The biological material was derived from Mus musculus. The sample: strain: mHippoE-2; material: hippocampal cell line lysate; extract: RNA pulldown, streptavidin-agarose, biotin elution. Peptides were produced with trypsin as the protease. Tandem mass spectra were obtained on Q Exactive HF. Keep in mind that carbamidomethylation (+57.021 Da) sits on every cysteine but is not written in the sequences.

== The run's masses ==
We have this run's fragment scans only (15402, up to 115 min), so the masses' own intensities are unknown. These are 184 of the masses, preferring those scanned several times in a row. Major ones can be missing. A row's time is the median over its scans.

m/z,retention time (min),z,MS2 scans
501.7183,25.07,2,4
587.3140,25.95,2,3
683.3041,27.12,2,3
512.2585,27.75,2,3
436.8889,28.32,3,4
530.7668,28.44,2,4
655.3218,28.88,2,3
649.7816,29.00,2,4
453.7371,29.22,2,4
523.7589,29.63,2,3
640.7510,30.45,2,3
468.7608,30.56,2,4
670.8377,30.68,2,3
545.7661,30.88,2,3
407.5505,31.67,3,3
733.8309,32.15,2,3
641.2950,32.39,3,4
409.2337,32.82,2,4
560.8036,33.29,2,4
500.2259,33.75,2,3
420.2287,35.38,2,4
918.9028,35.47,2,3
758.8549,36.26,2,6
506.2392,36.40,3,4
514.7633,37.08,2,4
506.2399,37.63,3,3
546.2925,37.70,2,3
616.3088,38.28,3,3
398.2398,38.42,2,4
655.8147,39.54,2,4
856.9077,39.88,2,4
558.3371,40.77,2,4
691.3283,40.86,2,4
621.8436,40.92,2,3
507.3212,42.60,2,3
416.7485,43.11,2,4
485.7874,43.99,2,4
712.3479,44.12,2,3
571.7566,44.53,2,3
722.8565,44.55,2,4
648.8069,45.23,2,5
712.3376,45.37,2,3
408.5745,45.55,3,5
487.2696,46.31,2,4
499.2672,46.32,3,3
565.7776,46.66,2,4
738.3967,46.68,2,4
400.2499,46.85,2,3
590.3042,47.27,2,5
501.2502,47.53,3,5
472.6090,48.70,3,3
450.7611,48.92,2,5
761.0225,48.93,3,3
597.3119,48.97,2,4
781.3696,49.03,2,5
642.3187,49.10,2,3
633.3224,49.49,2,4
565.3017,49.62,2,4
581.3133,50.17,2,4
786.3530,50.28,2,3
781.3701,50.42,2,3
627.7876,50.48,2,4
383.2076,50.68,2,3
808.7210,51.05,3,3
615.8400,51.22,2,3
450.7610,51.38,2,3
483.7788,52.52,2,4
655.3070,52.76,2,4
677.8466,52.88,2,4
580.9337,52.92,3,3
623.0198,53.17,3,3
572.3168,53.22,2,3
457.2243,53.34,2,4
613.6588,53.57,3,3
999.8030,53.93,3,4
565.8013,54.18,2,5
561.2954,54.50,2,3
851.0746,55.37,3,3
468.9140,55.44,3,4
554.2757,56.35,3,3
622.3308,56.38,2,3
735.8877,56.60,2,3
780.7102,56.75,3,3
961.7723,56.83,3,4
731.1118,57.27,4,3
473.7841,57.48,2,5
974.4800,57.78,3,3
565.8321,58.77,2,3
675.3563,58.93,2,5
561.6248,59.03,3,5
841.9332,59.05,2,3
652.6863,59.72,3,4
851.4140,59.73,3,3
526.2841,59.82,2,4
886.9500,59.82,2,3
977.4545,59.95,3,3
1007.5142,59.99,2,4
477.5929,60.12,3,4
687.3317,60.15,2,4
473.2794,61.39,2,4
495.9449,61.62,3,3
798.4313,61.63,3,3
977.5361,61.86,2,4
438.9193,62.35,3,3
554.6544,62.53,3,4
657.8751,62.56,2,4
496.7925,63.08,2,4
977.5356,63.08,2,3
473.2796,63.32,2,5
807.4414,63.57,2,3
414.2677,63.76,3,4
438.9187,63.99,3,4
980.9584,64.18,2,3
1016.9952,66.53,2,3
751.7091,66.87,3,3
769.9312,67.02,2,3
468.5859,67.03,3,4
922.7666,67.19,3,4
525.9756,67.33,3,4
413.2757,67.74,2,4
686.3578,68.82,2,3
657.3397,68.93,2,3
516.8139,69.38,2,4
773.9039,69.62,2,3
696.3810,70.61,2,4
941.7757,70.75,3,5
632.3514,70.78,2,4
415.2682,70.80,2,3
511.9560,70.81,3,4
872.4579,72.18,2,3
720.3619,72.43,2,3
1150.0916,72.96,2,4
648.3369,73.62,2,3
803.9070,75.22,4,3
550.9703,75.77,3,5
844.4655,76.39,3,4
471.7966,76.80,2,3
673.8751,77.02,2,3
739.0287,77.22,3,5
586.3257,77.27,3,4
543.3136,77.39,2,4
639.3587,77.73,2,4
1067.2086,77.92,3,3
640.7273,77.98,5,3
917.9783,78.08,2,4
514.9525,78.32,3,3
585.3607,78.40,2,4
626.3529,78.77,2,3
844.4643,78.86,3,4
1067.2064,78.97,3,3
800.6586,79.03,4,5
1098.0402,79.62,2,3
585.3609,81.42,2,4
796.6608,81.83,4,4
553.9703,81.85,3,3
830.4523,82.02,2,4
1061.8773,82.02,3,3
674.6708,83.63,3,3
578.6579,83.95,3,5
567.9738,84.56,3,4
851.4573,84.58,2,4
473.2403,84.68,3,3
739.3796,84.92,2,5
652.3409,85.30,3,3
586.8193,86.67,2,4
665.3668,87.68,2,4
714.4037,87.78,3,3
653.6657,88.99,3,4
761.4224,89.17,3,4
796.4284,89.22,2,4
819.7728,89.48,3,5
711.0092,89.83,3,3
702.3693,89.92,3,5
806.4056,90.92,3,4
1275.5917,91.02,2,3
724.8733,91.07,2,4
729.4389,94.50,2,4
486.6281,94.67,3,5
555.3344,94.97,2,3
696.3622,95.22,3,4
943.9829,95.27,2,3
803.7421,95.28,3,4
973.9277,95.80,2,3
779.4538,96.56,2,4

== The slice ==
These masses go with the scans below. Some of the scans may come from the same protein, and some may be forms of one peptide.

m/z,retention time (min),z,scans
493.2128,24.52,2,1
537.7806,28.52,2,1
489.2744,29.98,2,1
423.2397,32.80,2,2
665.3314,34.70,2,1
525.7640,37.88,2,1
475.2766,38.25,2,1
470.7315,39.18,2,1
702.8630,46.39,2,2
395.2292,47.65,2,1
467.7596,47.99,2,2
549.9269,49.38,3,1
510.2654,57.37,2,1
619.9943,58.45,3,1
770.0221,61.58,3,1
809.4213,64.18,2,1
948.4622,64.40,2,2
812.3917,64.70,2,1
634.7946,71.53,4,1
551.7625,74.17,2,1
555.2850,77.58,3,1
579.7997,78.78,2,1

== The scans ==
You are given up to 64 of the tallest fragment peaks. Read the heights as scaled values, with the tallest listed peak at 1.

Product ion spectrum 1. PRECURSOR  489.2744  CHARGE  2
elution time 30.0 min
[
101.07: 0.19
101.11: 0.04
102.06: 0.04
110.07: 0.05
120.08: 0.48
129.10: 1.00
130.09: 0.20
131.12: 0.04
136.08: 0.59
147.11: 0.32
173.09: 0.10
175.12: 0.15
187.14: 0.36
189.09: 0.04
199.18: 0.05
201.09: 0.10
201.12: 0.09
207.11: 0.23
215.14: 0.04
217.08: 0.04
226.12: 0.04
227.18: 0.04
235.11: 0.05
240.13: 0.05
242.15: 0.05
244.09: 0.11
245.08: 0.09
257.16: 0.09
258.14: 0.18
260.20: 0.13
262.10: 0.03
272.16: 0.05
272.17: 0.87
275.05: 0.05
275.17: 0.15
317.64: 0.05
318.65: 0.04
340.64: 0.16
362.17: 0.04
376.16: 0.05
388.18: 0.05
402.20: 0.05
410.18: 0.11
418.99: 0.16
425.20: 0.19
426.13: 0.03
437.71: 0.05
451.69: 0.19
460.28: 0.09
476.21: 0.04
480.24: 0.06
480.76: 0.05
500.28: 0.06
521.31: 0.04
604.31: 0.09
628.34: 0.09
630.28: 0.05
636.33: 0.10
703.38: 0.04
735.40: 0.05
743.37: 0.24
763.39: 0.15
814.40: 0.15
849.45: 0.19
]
Candidates:
1) KNVDFVQK - 99%
Protein: Maternal embryonic leucine zipper kinase (Melk, Q61846)
Peak labels:
129.10: y1-18
120.08: imm F
147.11: y1
130.09: y1-17
101.07: imm Q
849.45: y7
258.14: y2-17
814.40: b7-17
275.17: y2
636.33: y5
604.31: b5
257.16: y2-18
735.40: y6
480.76: precursor-17^2
521.31: y4
226.12: b2-17
476.21: internal-NVDF
703.38: b6
362.17: internal-VDF
101.11: a1

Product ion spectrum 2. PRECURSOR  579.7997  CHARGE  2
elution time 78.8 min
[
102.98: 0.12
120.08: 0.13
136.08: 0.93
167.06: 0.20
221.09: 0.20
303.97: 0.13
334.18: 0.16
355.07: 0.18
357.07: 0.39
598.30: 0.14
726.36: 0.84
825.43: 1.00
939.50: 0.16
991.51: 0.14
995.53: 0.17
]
Candidates:
1) YGIVQEFFR - 99%
Protein: Microtubule cross-linking factor 2 (Mtcl2, E1U8D0)
Peak labels:
825.43: y6
136.08: imm Y
726.36: y5
221.09: b2
995.53: y8
334.18: b3
598.30: y4
120.08: imm F

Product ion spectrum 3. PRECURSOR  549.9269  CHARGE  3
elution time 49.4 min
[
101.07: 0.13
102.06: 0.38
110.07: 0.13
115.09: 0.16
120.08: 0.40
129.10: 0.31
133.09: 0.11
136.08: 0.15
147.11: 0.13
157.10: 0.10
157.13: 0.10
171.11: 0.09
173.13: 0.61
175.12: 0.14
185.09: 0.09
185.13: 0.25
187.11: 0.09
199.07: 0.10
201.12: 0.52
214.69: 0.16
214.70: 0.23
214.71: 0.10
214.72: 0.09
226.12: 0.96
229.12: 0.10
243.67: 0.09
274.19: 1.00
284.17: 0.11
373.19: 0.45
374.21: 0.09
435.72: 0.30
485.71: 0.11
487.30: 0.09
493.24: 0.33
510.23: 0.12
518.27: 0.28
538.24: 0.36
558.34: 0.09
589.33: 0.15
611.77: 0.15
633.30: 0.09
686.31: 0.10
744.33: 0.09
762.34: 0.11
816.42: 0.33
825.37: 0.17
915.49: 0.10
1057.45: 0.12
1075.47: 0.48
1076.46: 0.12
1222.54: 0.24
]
Candidates:
1) LSPQFPSEEDSFHK - 99%
Protein: Translation initiation factor eIF2B subunit beta (Eif2b2, Q99LD9)
Peak labels:
173.13: a2
201.12: b2
1075.47: y9
373.19: internal-PQF
120.08: imm F
102.06: imm E
538.24: y9^2
129.10: y1-18
518.27: y4
1222.54: y10
611.77: y10^2
101.07: imm Q
110.07: imm H
147.11: y1
1057.45: y9-18
762.34: y6
284.17: y2
686.31: internal-PQFPSE
633.30: y5
744.33: y6-18

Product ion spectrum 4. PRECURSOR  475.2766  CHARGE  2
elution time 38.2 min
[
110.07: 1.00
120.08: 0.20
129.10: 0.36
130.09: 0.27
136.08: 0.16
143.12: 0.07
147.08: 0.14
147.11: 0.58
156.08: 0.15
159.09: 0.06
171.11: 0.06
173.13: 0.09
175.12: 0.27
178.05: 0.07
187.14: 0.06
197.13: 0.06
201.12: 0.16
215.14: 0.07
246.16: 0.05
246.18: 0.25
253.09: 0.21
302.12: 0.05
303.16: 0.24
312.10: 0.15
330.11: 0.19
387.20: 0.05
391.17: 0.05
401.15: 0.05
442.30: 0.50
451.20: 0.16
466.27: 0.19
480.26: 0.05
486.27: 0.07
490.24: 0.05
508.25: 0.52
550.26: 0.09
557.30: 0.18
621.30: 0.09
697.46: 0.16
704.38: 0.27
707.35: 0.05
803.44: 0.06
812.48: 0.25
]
Candidates: no peptide assigned

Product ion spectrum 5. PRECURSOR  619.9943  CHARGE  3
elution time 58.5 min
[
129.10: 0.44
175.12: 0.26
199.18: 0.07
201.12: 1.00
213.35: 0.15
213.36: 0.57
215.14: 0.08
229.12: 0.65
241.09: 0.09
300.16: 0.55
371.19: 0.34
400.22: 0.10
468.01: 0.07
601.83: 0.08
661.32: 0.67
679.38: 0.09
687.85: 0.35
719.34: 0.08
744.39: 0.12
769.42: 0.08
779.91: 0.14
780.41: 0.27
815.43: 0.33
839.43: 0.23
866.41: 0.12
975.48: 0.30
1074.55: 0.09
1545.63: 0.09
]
Candidates:
1) DLAALGDKVNSLGETAQR - 99%
Protein: Spectrin alpha chain, non-erythrocytic 1 (Sptan1, P16546)
Peak labels:
201.12: a2
661.32: y6
229.12: b2
300.16: b3
687.85: y13^2
371.19: b4
815.43: y16^2
975.48: y9
780.41: y15^2 M+1
175.12: y1
779.91: y15^2
744.39: y14^2
400.22: internal-GDKV
1074.55: y10
601.83: y11^2

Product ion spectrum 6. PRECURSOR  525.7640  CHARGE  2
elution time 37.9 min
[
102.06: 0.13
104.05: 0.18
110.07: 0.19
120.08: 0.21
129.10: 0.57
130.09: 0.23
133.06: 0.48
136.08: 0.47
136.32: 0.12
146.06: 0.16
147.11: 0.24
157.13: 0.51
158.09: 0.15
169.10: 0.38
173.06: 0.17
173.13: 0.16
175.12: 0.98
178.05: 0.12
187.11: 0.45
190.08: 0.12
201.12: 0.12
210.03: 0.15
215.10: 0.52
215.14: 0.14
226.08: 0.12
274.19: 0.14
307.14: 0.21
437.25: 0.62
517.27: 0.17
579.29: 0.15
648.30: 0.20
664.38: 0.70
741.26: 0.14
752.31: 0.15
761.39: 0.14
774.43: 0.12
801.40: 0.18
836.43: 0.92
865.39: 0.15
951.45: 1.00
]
Candidates:
1) VDGDNIYVR - 99%
Protein: Band 4.1-like protein 2 (Epb41l2, O70318)
Peak labels:
951.45: y8
175.12: y1
836.43: y7
664.38: y5
437.25: y3
215.10: b2
136.08: imm Y
187.11: a2
173.06: internal-DG
158.09: y1-17
274.19: y2
761.39: y6-18

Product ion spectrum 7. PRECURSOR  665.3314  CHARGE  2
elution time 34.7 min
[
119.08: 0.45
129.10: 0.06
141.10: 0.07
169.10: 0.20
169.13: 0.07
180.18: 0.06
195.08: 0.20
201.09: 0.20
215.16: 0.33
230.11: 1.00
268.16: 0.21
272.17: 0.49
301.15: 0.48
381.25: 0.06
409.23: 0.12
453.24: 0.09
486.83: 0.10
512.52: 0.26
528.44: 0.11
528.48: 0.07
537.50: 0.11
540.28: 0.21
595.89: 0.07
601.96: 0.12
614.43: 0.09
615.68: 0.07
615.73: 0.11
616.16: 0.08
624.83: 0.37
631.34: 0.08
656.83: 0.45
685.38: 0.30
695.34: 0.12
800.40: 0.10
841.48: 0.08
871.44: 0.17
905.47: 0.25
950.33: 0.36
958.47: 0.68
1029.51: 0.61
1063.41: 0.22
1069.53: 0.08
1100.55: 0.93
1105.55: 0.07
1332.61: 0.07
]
Candidates:
1) TQAASADYLHPR - 99%
Protein: Eukaryotic translation initiation factor 4E transporter (Eif4enif1, Q9EST3)
Peak labels:
230.11: b2
1100.55: y10
958.47: y8
1029.51: y9
272.17: y2
301.15: b3
685.38: y5
871.44: y7
409.23: y3
800.40: y6

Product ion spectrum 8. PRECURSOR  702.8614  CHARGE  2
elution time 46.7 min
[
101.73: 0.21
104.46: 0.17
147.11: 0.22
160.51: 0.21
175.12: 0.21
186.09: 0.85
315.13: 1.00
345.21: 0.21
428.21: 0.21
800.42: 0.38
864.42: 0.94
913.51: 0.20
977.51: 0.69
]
Candidates:
1) GQELIGLM[Oxidation]ANSQK - 90%
Protein: Synaptosomal-associated protein 47 (Snap47, Q8R570)
Peak labels:
315.13: b3
864.42: y8
186.09: b2
977.51: y9
800.42: y8-64
147.11: y1
428.21: b4
913.51: y9-64

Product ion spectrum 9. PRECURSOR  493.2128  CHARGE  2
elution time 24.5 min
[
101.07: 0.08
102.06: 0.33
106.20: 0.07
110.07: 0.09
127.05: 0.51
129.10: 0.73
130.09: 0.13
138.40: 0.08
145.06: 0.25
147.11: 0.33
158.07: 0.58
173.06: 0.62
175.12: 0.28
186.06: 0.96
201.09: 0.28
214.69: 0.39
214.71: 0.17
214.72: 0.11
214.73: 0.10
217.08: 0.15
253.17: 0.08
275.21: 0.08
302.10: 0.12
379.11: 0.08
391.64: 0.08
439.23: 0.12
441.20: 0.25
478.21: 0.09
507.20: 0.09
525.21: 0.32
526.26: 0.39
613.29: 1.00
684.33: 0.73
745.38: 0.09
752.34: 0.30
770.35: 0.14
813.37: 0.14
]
Candidates:
1) GDEASSYTR - 99%
Protein: Zinc finger CCCH domain-containing protein 11A (Zc3h11a, Q6NZF1)
Peak labels:
613.29: y5
684.33: y6
173.06: b2
526.26: y4
102.06: imm E
175.12: y1
145.06: a2
813.37: y7
439.23: y3
302.10: b3

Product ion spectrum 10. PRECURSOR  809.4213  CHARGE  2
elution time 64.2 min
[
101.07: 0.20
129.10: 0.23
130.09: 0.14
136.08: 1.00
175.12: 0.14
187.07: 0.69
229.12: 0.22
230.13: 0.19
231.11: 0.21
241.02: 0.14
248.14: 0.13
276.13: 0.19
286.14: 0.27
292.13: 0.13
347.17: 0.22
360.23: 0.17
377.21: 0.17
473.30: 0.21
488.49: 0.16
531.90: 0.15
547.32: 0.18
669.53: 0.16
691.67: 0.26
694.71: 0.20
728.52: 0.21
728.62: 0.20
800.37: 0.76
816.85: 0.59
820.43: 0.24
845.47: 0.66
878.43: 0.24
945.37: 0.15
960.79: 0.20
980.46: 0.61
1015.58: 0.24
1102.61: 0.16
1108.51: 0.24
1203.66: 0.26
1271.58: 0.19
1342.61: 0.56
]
Candidates:
1) GEVETSGIGDSILNVK - 99%
Protein: Zinc finger CCCH domain-containing protein 11A (Zc3h11a, Q6NZF1)
Peak labels:
187.07: b2
845.47: y8
286.14: b3
1203.66: y12
1015.58: y10
129.10: y1-18
473.30: y4
360.23: y3
1102.61: y11
130.09: y1-17
Likely also present: QFAYQCSWGLTTR, 2+, precursor 809.38. Ions: y1 175.12, b2 276.13, b3 347.17, y3 377.21, y5 547.32, y7 820.43, y8 980.46, y9 1108.51, y10 1271.58, y11 1342.61

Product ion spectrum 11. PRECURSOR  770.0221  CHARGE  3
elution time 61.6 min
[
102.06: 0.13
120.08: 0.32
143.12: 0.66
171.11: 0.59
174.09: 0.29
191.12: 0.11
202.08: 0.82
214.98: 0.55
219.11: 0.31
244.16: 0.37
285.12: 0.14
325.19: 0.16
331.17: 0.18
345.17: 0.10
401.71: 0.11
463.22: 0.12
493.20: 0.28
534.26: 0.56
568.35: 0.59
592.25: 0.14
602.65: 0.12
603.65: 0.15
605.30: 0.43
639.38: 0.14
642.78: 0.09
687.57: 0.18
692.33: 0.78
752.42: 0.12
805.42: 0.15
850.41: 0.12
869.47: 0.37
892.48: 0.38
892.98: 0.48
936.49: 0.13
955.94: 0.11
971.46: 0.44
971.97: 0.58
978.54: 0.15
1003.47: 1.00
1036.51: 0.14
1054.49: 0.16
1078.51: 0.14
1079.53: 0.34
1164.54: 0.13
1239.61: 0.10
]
Candidates:
1) NSTPFM[Oxidation]AEHLEETLSAASSNR - 90%
Protein: Eukaryotic translation initiation factor 4E transporter (Eif4enif1, Q9EST3)
Peak labels:
1003.47: y18^2
202.08: b2
692.33: y7
971.97: y18-64^2 M+1
534.26: y5
971.46: y18-64^2
605.30: y6
120.08: imm F
174.09: a2
805.42: y8
285.12: b3-18
1164.54: y11
102.06: imm E
463.22: y4

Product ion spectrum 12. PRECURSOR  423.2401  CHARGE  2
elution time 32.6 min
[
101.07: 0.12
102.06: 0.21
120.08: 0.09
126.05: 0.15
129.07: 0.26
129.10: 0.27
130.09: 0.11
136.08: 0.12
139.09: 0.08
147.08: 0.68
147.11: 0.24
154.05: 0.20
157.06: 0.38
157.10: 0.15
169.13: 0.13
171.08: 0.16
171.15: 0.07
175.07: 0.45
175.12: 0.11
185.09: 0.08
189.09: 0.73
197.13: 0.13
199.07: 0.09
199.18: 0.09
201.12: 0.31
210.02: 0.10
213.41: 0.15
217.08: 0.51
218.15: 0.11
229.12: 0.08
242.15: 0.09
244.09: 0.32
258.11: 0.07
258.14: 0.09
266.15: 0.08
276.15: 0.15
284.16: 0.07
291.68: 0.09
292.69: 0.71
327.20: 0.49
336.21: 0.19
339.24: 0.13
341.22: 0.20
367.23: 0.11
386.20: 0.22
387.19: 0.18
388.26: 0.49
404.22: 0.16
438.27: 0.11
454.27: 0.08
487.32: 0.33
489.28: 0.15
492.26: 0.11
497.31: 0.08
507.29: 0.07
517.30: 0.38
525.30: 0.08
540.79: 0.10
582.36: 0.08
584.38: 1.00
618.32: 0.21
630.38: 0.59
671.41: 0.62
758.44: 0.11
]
Candidates:
1) SSSPVGLAK - 99%
Protein: Eukaryotic translation initiation factor 4E transporter (Eif4enif1, Q9EST3)
Peak labels:
584.38: y6
292.69: y6^2
147.08: a2
671.41: y7
388.26: y4
327.20: y7-18^2
175.07: b2
157.06: b2-18
487.32: y5
244.09: b3-18
201.12: y2-17
129.10: y1-18
147.11: y1
341.22: internal-VGLA
336.21: y7^2
157.10: internal-VG
197.13: internal-PV
169.13: internal-PV-28
218.15: y2
758.44: y8
130.09: y1-17
367.23: internal-PVGL
438.27: internal-PVGLA
242.15: internal-GLA
185.09: internal-SP
266.15: internal-SPV-18
284.16: internal-SPV

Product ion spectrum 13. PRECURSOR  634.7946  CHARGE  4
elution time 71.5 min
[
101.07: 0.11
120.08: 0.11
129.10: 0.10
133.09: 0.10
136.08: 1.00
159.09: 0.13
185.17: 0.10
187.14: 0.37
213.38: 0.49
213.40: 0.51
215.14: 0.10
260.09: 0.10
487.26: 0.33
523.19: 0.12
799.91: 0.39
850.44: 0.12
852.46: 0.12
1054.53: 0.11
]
Candidates:
1) YDSDGVWDPEKWHASLYPASGR - 60%
2) another sequence or form - 40%
Protein: Eukaryotic translation initiation factor 4E transporter (Eif4enif1, Q9EST3), if the peptide is right
Peak labels:
136.08: imm Y
799.91: y14^2
487.26: y5
159.09: imm W
850.44: y8
260.09: internal-SDG

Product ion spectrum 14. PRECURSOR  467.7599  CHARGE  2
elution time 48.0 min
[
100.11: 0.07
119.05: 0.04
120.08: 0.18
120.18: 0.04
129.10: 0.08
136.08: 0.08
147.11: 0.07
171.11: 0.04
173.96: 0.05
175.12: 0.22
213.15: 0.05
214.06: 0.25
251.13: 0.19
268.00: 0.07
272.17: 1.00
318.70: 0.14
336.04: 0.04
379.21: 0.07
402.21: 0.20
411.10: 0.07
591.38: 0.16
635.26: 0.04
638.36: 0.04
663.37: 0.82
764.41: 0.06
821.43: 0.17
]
Candidates:
1) LGTGGGLGFR - 99%
Protein: Zinc finger CCHC domain-containing protein 2 (Zcchc2, Q69ZB8)
Peak labels:
175.12: y1
402.21: y9-18^2
120.08: imm F
821.43: y9
379.21: y3
764.41: y8
171.11: b2

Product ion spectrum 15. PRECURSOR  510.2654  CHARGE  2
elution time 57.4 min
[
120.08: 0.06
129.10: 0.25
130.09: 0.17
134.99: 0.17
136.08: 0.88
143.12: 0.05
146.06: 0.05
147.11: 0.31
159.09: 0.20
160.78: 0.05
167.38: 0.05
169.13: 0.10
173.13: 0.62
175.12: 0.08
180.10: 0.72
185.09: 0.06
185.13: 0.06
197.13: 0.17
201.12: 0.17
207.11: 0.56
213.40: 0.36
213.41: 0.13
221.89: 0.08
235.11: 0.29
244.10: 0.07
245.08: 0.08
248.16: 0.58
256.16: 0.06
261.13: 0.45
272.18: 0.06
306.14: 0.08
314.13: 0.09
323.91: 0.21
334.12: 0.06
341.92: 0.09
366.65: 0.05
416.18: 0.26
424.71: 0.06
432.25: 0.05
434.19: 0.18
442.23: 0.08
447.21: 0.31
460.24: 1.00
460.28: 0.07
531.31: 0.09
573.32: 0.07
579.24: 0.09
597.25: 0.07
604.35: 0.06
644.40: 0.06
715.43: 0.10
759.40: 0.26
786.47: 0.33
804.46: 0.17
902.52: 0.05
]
Candidates:
1) LM[Oxidation]WIPDTK - 99%
Protein: DDB1- and CUL4-associated factor 7 (Dcaf7, P61963)
Peak labels:
460.24: y4
248.16: y2
261.13: b2
147.11: y1
447.21: b3
759.40: y6
129.10: y1-18
159.09: imm W
130.09: y1-17
197.13: b2-64
314.13: internal-PDT
442.23: y4-18
573.32: y5
Likely also present: AYAALAALEK, 2+, precursor 510.79. Ions: b2 235.11, b3 306.14, y4 460.28, y5 531.31, y6 644.40, y7 715.43, y8 786.47

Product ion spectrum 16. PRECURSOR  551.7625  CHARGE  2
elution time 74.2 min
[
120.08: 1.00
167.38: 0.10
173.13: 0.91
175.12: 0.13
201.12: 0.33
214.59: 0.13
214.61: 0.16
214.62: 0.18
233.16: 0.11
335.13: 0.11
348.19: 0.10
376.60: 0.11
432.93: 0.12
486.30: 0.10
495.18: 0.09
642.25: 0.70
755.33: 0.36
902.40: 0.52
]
Candidates:
1) SLFLFCCR - 99%
Protein: Programmed cell death protein 2 (Pdcd2, P46718)
Peak labels:
120.08: imm F
173.13: a2
642.25: y4
902.40: y6
755.33: y5
201.12: b2
175.12: y1
348.19: b3
495.18: y3

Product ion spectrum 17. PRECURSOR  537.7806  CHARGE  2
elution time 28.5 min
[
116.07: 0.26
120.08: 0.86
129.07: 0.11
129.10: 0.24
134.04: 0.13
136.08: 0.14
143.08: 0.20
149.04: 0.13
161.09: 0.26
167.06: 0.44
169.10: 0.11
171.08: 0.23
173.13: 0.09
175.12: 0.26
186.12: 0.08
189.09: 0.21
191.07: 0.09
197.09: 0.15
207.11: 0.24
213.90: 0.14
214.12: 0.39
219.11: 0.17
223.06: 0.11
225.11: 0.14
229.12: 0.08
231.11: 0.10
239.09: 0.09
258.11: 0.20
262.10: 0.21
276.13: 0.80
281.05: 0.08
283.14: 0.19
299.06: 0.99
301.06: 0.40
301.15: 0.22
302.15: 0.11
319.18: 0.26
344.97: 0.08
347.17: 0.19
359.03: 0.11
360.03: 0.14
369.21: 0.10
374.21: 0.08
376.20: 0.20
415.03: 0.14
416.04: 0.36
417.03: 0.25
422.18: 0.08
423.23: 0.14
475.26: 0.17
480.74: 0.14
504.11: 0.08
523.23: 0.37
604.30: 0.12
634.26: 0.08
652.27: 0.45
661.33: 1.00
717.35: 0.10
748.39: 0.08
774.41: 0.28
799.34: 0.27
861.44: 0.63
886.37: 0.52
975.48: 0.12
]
Against scan 5, this peptide measures about 783.41 Da lighter. Recurring here: scan 5's y1, y6 and y9.
Candidates:
1) VNSLGETAQR - 99%
Protein: Spectrin alpha chain, non-erythrocytic 1 (Sptan1, P16546)
Peak labels:
661.33: y6
861.44: y8
214.12: b2
774.41: y7
175.12: y1
301.15: b3
283.14: b3-18
475.26: y4
197.09: b2-17
975.48: y9
604.30: y5
186.12: a2
374.21: y3

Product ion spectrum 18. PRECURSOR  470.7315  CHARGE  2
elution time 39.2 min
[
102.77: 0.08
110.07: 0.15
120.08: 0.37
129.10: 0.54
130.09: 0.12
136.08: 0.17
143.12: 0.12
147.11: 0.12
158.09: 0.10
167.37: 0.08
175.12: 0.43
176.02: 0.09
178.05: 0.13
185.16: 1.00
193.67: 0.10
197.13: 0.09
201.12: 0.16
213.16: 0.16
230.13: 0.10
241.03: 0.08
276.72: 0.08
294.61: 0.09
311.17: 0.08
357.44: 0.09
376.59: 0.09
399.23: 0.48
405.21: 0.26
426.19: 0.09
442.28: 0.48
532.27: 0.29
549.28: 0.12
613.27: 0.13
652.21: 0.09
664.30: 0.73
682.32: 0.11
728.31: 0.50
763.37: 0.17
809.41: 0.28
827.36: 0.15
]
Candidates:
1) IVDFGM[Oxidation]SR - 99%
Protein: Serine/threonine-protein kinase 17B (Stk17b, Q8BG48)
Peak labels:
185.16: a2
664.30: y6-64
728.31: y6
175.12: y1
120.08: imm F
532.27: b5
763.37: y7-64
213.16: b2
827.36: y7
613.27: y5
549.28: y5-64
158.09: y1-17

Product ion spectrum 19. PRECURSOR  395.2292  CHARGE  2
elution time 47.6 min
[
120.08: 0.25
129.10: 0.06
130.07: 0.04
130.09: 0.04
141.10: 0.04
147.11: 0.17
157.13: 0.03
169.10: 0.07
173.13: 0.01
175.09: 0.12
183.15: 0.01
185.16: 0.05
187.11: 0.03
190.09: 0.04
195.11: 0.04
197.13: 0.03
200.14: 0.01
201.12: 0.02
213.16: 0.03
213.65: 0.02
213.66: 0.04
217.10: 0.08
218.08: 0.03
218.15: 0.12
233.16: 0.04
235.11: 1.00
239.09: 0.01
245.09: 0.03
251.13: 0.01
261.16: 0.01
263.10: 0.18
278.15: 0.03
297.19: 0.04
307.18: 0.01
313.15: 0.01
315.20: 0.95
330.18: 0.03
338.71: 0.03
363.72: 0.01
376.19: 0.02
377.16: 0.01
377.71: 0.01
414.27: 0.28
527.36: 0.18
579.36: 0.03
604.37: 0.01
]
Candidates:
1) DFIVPAK - 50%
2) DFLVPAK - 50%
The I/L forms fit the peaks equally well.
Protein: Rho guanine nucleotide exchange factor 40 (Arhgef40, Q3UPH7) (or a close relative)
Peak labels, taking the likeliest candidate:
235.11: a2
315.20: y3
414.27: y4
120.08: imm F
527.36: y5
263.10: b2
147.11: y1
218.15: y2
169.10: internal-PA
129.10: y1-18
185.16: internal-IV-28
130.09: y1-17
233.16: internal-FI-28
297.19: y3-18
141.10: internal-PA-28
245.09: b2-18
197.13: internal-VP
213.16: internal-IV
376.19: b3
201.12: y2-17
261.16: internal-FI
200.14: y2-18

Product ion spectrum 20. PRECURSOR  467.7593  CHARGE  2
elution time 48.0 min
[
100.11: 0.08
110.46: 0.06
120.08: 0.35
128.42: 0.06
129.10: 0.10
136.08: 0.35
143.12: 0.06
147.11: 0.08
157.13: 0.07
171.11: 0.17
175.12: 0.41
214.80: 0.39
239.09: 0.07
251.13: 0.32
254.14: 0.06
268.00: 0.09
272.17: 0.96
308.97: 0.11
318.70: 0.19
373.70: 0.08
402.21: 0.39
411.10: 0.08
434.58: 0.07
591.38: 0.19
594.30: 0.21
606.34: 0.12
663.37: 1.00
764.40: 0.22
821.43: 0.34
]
Same precursor as scan 14 and at about the same time. Shared peaks include that scan's b2, y1, y8 and y9.
Candidates:
1) LGTGGGLGFR - 99%
Protein: Zinc finger CCHC domain-containing protein 2 (Zcchc2, Q69ZB8)
Peak labels:
175.12: y1
402.21: y9-18^2
120.08: imm F
821.43: y9
764.40: y8
171.11: b2
606.34: y6
373.70: y8-18^2
143.12: a2

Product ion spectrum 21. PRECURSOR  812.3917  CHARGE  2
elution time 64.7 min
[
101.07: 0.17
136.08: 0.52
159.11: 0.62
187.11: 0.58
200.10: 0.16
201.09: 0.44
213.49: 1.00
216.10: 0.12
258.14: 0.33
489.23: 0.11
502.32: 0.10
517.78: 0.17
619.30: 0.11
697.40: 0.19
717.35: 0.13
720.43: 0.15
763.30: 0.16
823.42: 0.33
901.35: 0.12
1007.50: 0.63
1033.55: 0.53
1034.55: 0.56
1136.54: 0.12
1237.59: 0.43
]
Candidates:
1) SVAETEN[Deamidated]GDAFLELK - 95%
Protein: Eukaryotic translation initiation factor 4E transporter (Eif4enif1, Q9EST3)
Peak labels:
1007.50: y9
159.11: a2
187.11: b2
1237.59: y11
258.14: b3
720.43: y6
1136.54: y10
619.30: y11^2
502.32: y4

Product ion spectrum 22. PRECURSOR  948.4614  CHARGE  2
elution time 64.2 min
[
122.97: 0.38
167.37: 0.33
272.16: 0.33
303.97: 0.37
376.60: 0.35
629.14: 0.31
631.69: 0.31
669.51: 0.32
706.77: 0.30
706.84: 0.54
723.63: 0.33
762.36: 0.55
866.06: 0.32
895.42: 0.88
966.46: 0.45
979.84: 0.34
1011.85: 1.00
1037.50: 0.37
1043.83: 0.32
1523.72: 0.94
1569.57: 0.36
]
Candidates:
1) TGLTPLM[Oxidation]EAASGGYAEVGR - 90%
Protein: Ankyrin repeat domain-containing protein 17 (Ankrd17, Q99NH0)
Peak labels:
1523.72: y15
895.42: y9
762.36: y15^2
966.46: y10
1037.50: y11
272.16: b3

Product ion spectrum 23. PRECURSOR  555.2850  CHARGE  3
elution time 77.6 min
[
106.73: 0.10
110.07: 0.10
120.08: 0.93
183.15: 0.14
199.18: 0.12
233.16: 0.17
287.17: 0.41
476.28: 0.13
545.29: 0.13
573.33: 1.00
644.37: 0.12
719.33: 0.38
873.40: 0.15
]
Candidates:
1) QSM[Oxidation]VNSLPAFPTDIK - 45%
2) another sequence or form - 55%
Protein: Histone lysine acetyltransferase CREBBP (Crebbp, P45481), if the peptide is right
Peak labels:
573.33: y5
120.08: imm F
287.17: y5^2
873.40: b8

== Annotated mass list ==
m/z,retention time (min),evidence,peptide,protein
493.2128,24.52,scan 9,GDEASSYTR,Zc3h11a
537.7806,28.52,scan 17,VNSLGETAQR,Sptan1
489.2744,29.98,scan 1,KNVDFVQK,Melk
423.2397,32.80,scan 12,SSSPVGLAK,Eif4enif1
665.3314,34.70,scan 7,TQAASADYLHPR,Eif4enif1
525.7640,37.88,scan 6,VDGDNIYVR,Epb41l2
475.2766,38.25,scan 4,unknown,-
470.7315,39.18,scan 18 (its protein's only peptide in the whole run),IVDFGM[Oxidation]SR,Stk17b (rests on one peptide)
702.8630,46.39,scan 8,GQELIGLM[Oxidation]ANSQK,Snap47
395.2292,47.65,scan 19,DFIVPAK (I or L uncertain),Arhgef40 (or a close relative)
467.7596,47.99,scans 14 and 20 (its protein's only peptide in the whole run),LGTGGGLGFR,Zcchc2 (rests on one peptide)
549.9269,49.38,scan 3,LSPQFPSEEDSFHK,Eif2b2
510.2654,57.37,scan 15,LM[Oxidation]WIPDTK,Dcaf7
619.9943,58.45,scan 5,DLAALGDKVNSLGETAQR,Sptan1
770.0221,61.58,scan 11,NSTPFM[Oxidation]AEHLEETLSAASSNR,Eif4enif1
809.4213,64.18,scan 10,GEVETSGIGDSILNVK,Zc3h11a
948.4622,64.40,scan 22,TGLTPLM[Oxidation]EAASGGYAEVGR,Ankrd17
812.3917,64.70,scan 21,SVAETEN[Deamidated]GDAFLELK,Eif4enif1
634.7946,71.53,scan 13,YDSDGVWDPEKWHASLYPASGR (uncertain),"Eif4enif1, if the peptide is right"
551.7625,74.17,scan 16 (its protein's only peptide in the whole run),SLFLFCCR,Pdcd2 (rests on one peptide)
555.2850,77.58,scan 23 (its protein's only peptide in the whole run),QSM[Oxidation]VNSLPAFPTDIK (only a guess),"Crebbp, if the peptide is right (rests on one peptide)"
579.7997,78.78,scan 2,YGIVQEFFR,Mtcl2

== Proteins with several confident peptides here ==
- Scans 5 and 17: 2 peptides of Spectrin alpha chain, non-erythrocytic 1 (Sptan1, P16546). These scans cover residues 1281-1298 of its 2472 residues.
- Scans 7, 11, 12 and 21: 4 peptides of Eukaryotic translation initiation factor 4E transporter (Eif4enif1, Q9EST3). These scans cover residues 4-18, 452-472, 572-583 and 947-955 of its 983 residues. Scan 13 may belong here too.
- Scans 9 and 10: 2 peptides of Zinc finger CCCH domain-containing protein 11A (Zc3h11a, Q6NZF1). These scans cover residues 565-573 and 602-617 of its 792 residues.